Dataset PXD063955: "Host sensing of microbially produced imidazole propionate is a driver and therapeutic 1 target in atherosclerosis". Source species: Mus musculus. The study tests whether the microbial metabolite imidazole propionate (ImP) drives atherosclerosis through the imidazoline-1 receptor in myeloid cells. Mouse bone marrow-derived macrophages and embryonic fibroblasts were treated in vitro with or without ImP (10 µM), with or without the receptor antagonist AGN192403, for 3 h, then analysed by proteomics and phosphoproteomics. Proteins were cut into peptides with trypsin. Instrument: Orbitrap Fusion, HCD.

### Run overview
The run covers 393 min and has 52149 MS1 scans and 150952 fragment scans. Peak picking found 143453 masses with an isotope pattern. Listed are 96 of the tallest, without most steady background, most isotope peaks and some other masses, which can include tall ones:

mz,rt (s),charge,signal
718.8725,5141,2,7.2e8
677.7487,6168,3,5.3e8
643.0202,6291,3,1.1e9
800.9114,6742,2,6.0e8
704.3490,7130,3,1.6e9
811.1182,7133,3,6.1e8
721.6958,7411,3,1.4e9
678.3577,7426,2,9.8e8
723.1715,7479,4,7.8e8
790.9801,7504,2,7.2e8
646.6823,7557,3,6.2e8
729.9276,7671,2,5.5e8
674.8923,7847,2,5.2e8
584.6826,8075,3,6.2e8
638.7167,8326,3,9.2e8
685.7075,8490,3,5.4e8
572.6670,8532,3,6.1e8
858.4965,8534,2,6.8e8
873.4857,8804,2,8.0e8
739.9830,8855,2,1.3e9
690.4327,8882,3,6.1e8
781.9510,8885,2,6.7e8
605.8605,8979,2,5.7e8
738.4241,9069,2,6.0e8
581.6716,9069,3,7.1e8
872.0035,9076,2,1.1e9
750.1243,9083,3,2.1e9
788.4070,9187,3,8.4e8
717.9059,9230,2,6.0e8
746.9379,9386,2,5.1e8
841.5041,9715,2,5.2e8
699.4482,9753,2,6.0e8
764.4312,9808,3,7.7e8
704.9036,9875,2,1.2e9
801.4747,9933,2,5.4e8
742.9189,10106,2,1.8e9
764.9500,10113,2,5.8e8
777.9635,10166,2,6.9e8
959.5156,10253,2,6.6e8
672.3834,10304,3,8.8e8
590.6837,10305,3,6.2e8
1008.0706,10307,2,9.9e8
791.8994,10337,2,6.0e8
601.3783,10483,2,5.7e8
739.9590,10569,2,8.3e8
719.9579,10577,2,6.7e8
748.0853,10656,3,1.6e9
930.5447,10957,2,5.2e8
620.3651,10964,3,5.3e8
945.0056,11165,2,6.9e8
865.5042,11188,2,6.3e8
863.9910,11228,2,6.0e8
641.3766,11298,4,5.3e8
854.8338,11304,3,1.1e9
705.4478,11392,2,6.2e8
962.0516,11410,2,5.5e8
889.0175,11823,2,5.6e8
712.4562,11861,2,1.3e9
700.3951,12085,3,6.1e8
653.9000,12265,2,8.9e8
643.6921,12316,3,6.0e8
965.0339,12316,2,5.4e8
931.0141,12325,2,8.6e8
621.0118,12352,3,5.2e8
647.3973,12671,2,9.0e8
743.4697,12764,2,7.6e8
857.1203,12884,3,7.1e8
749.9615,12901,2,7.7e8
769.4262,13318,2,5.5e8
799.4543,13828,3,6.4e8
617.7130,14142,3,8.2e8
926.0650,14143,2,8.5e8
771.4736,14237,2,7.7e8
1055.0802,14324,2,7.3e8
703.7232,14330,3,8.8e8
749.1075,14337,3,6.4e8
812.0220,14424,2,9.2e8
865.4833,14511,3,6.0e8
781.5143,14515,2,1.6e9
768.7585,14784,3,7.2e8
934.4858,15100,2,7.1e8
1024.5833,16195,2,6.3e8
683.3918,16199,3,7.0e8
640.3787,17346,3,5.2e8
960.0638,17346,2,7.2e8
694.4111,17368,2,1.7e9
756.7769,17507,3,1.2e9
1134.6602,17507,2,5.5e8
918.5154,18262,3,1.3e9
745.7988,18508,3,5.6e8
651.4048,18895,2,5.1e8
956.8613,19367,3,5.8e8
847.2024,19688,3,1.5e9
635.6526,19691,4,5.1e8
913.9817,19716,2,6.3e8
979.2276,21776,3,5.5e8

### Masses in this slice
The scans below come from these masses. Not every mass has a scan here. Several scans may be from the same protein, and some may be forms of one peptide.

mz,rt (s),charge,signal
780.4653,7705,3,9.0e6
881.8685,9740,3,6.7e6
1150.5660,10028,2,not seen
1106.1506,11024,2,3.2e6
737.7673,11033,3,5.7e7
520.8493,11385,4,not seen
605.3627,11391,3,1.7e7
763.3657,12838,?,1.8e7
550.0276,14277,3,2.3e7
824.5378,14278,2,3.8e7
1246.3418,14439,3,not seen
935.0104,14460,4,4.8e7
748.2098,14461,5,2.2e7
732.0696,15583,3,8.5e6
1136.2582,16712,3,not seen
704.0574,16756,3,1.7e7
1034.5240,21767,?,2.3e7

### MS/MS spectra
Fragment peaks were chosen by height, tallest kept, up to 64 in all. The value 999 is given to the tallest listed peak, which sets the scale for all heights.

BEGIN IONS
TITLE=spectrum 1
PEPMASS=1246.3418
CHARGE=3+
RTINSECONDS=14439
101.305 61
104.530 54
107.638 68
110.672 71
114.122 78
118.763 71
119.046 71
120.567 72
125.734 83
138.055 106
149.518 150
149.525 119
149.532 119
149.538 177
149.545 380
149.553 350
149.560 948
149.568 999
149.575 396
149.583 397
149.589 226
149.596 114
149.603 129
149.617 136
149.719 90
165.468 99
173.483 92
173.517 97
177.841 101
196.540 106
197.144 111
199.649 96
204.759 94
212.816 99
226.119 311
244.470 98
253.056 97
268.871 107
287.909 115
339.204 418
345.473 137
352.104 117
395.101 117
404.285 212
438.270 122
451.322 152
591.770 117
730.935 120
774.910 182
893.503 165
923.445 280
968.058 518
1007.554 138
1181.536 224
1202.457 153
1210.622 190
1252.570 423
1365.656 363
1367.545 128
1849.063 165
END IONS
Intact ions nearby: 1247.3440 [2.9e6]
Peak annotations:
b1: 404.29
y1: 451.32
b5: 923.45
y12++: 968.06
b7: 1181.54
b8: 1252.57
b9: 1365.66
Top candidate: [TMTpro]-VTEEC[Carbamidomethyl]EEAIPQLVPIGETPDK[TMTpro]ENVK[TMTpro] - fairly confident

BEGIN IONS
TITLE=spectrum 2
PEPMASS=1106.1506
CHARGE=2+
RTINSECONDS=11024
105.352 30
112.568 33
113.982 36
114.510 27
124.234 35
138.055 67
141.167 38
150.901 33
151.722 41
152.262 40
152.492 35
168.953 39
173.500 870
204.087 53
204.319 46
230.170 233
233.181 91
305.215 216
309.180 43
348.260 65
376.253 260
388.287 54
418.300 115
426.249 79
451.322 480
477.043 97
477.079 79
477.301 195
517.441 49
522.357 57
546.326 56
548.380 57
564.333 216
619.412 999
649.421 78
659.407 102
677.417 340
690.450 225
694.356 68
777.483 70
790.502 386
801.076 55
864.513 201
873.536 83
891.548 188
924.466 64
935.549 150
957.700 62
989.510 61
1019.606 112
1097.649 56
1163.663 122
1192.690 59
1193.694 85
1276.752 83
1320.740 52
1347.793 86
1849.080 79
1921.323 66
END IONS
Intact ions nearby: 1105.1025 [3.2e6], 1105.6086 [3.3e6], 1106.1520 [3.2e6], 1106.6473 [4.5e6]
Peak annotations:
intact tag: 305.22
a1: 348.26
b1: 376.25
y1: 451.32
b2: 477.30
y2: 522.36
b3-H2O: 546.33
b3: 564.33
y3: 619.41
a4: 649.42
b4-H2O: 659.41
b4: 677.42
y4: 690.45
y5: 777.48
b5: 790.50
y6: 864.51
b6-H2O: 873.54
b6: 891.55
y7: 935.55
b7: 1019.61
b9: 1163.66
y10: 1192.69
y10 iso1: 1193.69
b10: 1276.75
y11: 1320.74
b11: 1347.79
Top candidate: [TMTpro]-ATSLLTQSGLASSAPAK[TMTpro] - confident

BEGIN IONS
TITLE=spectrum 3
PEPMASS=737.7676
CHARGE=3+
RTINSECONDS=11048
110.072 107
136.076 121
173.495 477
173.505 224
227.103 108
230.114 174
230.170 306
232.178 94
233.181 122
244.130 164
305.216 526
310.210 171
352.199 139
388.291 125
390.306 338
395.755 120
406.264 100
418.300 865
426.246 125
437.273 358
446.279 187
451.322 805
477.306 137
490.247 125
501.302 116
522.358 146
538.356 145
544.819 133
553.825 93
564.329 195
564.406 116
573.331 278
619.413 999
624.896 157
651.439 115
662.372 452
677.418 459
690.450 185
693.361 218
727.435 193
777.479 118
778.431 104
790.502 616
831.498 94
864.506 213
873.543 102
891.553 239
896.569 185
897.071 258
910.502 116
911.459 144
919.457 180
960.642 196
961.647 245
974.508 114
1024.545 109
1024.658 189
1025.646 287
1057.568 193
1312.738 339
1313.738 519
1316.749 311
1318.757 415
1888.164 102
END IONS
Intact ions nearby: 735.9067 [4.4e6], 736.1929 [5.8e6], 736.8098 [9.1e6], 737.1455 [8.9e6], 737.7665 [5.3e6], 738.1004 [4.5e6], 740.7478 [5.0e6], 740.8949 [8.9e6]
The same neutral mass as scan 2, in a different charge state and at about the same time. The peaks in common include scan 2's b5, b6, y1, y2, y3, y4, y5 and y6.
Peak annotations:
intact tag: 305.22
y3++: 310.21
y1: 451.32
b2: 477.31
y2: 522.36
y9-NH3++: 544.82
b3: 564.33
y3: 619.41
b4: 677.42
y4: 690.45
y5: 777.48
b5: 790.50
y6: 864.51
b6-H2O: 873.54
b6: 891.55
Top candidate: [TMTpro]-ATSLLTQSGLASSAPAK[TMTpro] - confident

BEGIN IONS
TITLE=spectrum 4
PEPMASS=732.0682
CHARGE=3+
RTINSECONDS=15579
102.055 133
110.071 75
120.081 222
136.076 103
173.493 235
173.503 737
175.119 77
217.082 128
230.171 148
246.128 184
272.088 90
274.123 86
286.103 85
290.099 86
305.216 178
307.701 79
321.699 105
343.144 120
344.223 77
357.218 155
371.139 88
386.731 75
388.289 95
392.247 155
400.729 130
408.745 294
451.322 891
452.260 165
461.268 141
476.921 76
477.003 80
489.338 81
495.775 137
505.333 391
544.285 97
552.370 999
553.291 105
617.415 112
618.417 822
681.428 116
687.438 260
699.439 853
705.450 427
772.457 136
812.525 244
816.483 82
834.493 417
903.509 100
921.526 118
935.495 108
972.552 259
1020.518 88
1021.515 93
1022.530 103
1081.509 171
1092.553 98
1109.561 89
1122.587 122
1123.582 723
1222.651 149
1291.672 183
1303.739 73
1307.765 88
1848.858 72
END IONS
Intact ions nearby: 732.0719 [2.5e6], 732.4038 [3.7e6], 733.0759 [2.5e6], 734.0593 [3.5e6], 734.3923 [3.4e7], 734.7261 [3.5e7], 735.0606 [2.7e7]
Peak annotations:
imm(E): 102.06
imm(F): 120.08
internal-SE: 217.08
internal-C[Carbamidomethyl]L-CO: 246.13
internal-SSD-H2O: 272.09
internal-C[Carbamidomethyl]L: 274.12
internal-SSD: 290.10
intact tag: 305.22
b1: 392.25
y1: 451.32
b2: 505.33
y2: 552.37
b3: 618.42
y3-H2O: 681.43
b4-H2O: 687.44
y3: 699.44
b4: 705.45
y4: 812.53
b5-H2O: 816.48
b5: 834.49
b6-H2O: 903.51
b6: 921.53
y5: 972.55
b8: 1123.58
b9: 1222.65
Top candidate: [TMTpro]-SILSESSDVC[Carbamidomethyl]LFTK[TMTpro] - confident

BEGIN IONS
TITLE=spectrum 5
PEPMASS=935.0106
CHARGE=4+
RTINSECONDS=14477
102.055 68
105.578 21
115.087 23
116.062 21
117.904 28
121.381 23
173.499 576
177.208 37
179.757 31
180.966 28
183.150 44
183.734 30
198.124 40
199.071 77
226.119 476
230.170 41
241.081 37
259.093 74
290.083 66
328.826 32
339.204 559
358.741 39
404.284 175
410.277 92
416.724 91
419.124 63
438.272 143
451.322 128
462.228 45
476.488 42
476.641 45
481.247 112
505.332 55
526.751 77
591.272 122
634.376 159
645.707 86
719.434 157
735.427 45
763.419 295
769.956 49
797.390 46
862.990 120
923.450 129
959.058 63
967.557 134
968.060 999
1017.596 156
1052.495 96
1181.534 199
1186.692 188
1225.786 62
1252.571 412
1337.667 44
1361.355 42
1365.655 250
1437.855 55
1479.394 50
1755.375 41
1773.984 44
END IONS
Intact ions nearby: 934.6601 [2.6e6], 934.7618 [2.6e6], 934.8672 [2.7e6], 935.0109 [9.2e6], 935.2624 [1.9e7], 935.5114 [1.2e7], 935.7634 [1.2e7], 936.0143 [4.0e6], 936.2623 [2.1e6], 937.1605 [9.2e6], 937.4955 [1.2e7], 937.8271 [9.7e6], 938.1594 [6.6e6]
Same neutral mass as scan 1, at another charge. Recurring here: that scan's b1, b5, b7, b8, b9, y1 and y12++.
Peak annotations:
imm(E): 102.06
internal-PQ-CO: 198.12
internal-PQ: 226.12
internal-EE-H2O: 241.08
internal-EE: 259.09
internal-EC[Carbamidomethyl]: 290.08
internal-IPQ: 339.20
b1: 404.28
internal-EEC[Carbamidomethyl]: 419.12
internal-PQLV: 438.27
y1: 451.32
b2: 505.33
b3: 634.38
y12+++: 645.71
y7++: 719.43
a4: 735.43
b4: 763.42
y8++: 769.96
y10++: 862.99
b5: 923.45
y12-H2O++: 959.06
y12++: 968.06
y13++: 1017.60
b6: 1052.50
b7: 1181.53
y16++: 1186.69
y5: 1225.79
b8: 1252.57
a9: 1337.67
b9: 1365.66
y7: 1437.86
Top candidate: [TMTpro]-VTEEC[Carbamidomethyl]EEAIPQLVPIGETPDK[TMTpro]ENVK[TMTpro] - confident

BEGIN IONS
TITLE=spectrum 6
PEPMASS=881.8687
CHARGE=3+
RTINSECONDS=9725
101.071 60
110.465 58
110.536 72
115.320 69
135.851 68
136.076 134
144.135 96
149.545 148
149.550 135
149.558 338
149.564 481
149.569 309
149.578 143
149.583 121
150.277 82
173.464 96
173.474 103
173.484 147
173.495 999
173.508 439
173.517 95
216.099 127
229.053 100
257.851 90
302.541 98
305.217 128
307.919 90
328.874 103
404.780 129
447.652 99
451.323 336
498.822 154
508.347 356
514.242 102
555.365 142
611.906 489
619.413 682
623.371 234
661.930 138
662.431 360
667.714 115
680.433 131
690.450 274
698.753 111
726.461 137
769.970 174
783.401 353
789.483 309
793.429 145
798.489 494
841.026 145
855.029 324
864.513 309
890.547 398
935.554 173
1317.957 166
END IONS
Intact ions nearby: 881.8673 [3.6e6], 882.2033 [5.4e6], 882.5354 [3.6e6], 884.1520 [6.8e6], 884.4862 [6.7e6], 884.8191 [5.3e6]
Compared with scan 2, the neutral mass is about 432.30 Da heavier. Shared peaks include that scan's y1, y3, y4, y6 and y7.
Peak annotations:
imm(Q): 101.07
internal-QS: 216.10
intact tag: 305.22
b2++: 404.78
y1: 451.32
b4++: 498.82
b5++: 555.37
b6++: 611.91
y3: 619.41
b7++: 662.43
y4: 690.45
b8++: 726.46
b9++: 769.97
b10-H2O++: 789.48
b10++: 798.49
b11++: 855.03
y6: 864.51
b12++: 890.55
y7: 935.55
Top candidate: [TMTpro]-K[TMTpro]ATSLLTQSGLASSAPAK[TMTpro] - confident

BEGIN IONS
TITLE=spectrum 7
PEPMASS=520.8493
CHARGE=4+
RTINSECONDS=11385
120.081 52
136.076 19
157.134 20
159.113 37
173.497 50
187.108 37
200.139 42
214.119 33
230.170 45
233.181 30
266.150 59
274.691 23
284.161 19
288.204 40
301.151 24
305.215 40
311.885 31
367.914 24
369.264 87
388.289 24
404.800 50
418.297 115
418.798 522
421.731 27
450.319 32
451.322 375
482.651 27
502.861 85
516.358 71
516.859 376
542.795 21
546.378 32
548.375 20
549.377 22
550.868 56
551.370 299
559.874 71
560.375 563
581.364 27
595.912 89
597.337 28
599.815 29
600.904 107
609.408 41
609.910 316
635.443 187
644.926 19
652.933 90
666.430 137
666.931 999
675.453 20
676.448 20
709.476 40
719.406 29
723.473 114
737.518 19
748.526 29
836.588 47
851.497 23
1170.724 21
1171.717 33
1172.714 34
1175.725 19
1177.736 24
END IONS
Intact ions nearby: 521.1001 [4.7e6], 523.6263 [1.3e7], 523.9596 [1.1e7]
Peak annotations:
internal-VS-CO: 159.11
internal-VS: 187.11
internal-VN: 214.12
internal-PVS-H2O: 266.15
internal-PVS: 284.16
internal-SVN: 301.15
intact tag: 305.22
b1++: 369.26
b2++: 418.80
y1: 451.32
b4++: 516.86
b5-H2O++: 551.37
b5++: 560.38
b6-H2O++: 600.90
b6++: 609.91
y3: 635.44
b7++: 666.93
b8++: 723.47
b1: 737.52
y4: 748.53
b2: 836.59
Top candidate: [TMTpro]-K[TMTpro]VPVSVNLLAK[TMTpro] - confident

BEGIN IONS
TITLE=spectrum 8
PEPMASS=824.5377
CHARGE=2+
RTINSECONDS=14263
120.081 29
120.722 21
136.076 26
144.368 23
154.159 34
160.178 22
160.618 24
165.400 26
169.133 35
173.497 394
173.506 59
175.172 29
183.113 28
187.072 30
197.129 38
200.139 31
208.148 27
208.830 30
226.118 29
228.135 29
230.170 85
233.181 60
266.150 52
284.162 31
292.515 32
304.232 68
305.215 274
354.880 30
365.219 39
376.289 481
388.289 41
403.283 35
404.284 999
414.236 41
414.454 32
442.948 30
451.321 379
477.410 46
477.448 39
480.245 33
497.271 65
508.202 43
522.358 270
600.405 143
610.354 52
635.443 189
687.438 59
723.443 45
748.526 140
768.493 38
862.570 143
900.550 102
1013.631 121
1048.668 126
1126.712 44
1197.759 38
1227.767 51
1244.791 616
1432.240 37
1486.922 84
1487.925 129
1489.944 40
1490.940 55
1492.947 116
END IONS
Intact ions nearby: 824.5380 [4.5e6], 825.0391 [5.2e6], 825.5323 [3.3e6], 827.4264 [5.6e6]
Compared with scan 7, the neutral mass is about 432.31 Da lighter. Recurring here: that scan's y1, y3 and y4. Moved by the same mass: scan 7's b2 to 404.28 (b1 here).
Peak annotations:
internal-PV-CO: 169.13
internal-PV: 197.13
internal-NL-CO: 200.14
internal-NL: 228.14
internal-PVS-H2O: 266.15
internal-PVS: 284.16
intact tag: 305.22
a1: 376.29
b1: 404.28
internal-SVNL: 414.24
y1: 451.32
internal-PVSVN: 497.27
y2: 522.36
b3: 600.41
internal-PVSVNL: 610.35
y3: 635.44
b4: 687.44
y4: 748.53
b5-H2O: 768.49
y5: 862.57
b6: 900.55
b7: 1013.63
y7: 1048.67
b8: 1126.71
b9: 1197.76
y9-NH3: 1227.77
y9: 1244.79
Top candidate: [TMTpro]-VPVSVNLLAK[TMTpro] - confident

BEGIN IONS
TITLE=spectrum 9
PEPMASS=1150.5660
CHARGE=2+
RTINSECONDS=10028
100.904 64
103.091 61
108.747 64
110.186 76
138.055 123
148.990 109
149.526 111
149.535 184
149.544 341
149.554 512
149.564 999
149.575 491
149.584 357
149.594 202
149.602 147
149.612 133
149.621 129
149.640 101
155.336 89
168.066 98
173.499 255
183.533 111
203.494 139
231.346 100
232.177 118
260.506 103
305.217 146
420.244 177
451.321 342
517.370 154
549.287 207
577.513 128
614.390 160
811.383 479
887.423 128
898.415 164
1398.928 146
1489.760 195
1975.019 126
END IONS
Peak annotations:
intact tag: 305.22
b1: 420.24
y1: 451.32
b2: 549.29
y2: 614.39
b4: 811.38
b5: 898.42
y10: 1489.76
Top candidate: [TMTpro]-DEFDSPEQTEGFYK[TMTpro] - fairly confident

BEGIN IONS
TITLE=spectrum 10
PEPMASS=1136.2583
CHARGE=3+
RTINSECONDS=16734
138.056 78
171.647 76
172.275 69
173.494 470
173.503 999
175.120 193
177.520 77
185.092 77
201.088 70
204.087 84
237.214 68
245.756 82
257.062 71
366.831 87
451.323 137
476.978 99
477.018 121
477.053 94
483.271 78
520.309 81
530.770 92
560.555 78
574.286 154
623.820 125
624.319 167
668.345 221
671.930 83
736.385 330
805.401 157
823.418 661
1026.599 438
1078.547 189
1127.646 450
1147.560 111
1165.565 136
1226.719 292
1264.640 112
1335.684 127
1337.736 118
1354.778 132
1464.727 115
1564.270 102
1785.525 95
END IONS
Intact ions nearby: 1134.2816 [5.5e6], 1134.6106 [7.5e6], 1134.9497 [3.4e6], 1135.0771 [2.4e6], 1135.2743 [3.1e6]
Peak annotations:
y1: 175.12
internal-SP: 185.09
internal-AE: 201.09
b3: 520.31
b5: 736.39
b6-H2O: 805.40
b6: 823.42
y9: 1026.60
b9: 1078.55
y10: 1127.65
b10-H2O: 1147.56
b10: 1165.57
y11: 1226.72
b11: 1264.64
b12: 1335.68
y12-NH3: 1337.74
y12: 1354.78
b13: 1464.73
Top candidate: [TMTpro]-GSASESPSASVAEATTTDVQVTPTALLQLDR - fairly confident

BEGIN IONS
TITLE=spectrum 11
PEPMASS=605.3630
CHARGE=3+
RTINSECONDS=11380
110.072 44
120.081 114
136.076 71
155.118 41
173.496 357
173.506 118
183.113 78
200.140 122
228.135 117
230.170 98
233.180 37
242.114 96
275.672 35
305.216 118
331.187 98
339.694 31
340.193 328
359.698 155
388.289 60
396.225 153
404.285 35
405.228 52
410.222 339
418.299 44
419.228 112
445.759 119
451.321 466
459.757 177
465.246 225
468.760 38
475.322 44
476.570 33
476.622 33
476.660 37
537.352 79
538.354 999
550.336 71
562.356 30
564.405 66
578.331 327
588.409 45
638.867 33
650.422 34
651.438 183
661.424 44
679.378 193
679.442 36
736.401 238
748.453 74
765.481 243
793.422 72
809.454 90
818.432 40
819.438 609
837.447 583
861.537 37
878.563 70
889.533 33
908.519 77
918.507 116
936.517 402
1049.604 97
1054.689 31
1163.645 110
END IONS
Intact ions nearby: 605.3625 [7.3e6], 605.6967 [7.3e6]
Peak annotations:
internal-LN-CO: 200.14
internal-LN: 228.14
intact tag: 305.22
y1: 451.32
b1: 465.25
y2: 538.35
a2: 550.34
b2: 578.33
y3: 651.44
b3: 679.38
b4: 736.40
y4-NH3: 748.45
y4: 765.48
a5: 809.45
b5-H2O: 819.44
b5: 837.45
y5-NH3: 861.54
y5: 878.56
a6: 908.52
b6-H2O: 918.51
b6: 936.52
b7: 1049.60
b8: 1163.65
Top candidate: [TMTpro]-C[Carbamidomethyl]ITGTVLNISK[TMTpro] - confident

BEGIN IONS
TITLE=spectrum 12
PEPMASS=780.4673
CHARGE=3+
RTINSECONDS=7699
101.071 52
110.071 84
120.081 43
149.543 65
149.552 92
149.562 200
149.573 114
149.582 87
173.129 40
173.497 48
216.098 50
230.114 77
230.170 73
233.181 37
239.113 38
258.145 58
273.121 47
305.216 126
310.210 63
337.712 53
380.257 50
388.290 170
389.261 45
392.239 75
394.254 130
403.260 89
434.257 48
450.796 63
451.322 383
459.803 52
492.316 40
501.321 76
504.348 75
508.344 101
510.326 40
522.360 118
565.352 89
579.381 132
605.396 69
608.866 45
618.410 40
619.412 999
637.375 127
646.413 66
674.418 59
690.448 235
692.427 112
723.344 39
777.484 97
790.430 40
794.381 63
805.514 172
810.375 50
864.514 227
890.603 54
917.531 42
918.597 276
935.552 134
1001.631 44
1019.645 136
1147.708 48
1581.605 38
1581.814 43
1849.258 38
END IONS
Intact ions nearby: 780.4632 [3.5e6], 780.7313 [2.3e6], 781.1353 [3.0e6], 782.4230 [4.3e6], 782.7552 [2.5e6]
Compared with scan 6, this peptide measures about 304.20 Da lighter. Recurring here: scan 6's y1, y3, y4, y6 and y7. Moved by the same mass, divided by the ion's charge: that scan's b5++ to 403.26, b6++ to 459.80, b7++ to 510.33.
Peak annotations:
imm(Q): 101.07
internal-QS: 216.10
internal-TQ: 230.11
internal-SGL: 258.15
internal-QSG: 273.12
intact tag: 305.22
y3++: 310.21
b4-H2O++: 337.71
b5-H2O++: 394.25
b5++: 403.26
b6-H2O++: 450.80
y1: 451.32
b6++: 459.80
b7-H2O++: 501.32
b2: 504.35
b7++: 510.33
y2: 522.36
b8-H2O++: 565.35
b3: 605.40
b9-H2O++: 608.87
y3: 619.41
b10-H2O++: 637.38
b4-H2O: 674.42
y4: 690.45
b4: 692.43
y5: 777.48
b5: 805.51
y6: 864.51
a6: 890.60
b6: 918.60
y7: 935.55
b7-H2O: 1001.63
b7: 1019.65
b8: 1147.71
Top candidate: K[TMTpro]ATSLLTQSGLASSAPAK[TMTpro] - fairly confident; else [TMTpro]-KATSLLTQSGLASSAPAK[TMTpro] - doubtful
Localization is not certain.

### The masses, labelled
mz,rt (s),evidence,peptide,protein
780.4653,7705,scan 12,K[TMTpro]ATSLLTQSGLASSAPAK[TMTpro] (site uncertain),Rsl1d1
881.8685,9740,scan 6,[TMTpro]-K[TMTpro]ATSLLTQSGLASSAPAK[TMTpro],Rsl1d1
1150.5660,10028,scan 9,[TMTpro]-DEFDSPEQTEGFYK[TMTpro],Rsl1d1
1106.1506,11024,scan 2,[TMTpro]-ATSLLTQSGLASSAPAK[TMTpro],Rsl1d1
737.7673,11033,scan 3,[TMTpro]-ATSLLTQSGLASSAPAK[TMTpro],Rsl1d1
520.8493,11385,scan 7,[TMTpro]-K[TMTpro]VPVSVNLLAK[TMTpro],Rsl1d1
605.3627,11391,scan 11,[TMTpro]-C[Carbamidomethyl]ITGTVLNISK[TMTpro],Rsl1d1
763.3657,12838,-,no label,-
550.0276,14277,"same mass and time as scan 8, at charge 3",[TMTpro]-VPVSVNLLAK[TMTpro],Rsl1d1
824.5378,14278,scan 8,[TMTpro]-VPVSVNLLAK[TMTpro],Rsl1d1
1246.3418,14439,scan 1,[TMTpro]-VTEEC[Carbamidomethyl]EEAIPQLVPIGETPDK[TMTpro]ENVK[TMTpro],Rsl1d1
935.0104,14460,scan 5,[TMTpro]-VTEEC[Carbamidomethyl]EEAIPQLVPIGETPDK[TMTpro]ENVK[TMTpro],Rsl1d1
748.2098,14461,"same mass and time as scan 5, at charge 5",[TMTpro]-VTEEC[Carbamidomethyl]EEAIPQLVPIGETPDK[TMTpro]ENVK[TMTpro],Rsl1d1
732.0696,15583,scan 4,[TMTpro]-SILSESSDVC[Carbamidomethyl]LFTK[TMTpro],Rsl1d1
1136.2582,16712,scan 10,[TMTpro]-GSASESPSASVAEATTTDVQVTPTALLQLDR,Rsl1d1
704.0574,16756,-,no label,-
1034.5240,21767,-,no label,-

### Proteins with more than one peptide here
- Scans 1, 2, 3, 4, 5, 6, 7, 8, 9, 10, 11 and 12: 9 peptides of Ribosomal L1 domain-containing protein 1 (Rsl1d1, Q8BVY0). These scans cover residues 3-33, 87-114, 177-187, 196-206, 308-325 and 343-367 of its 452 residues.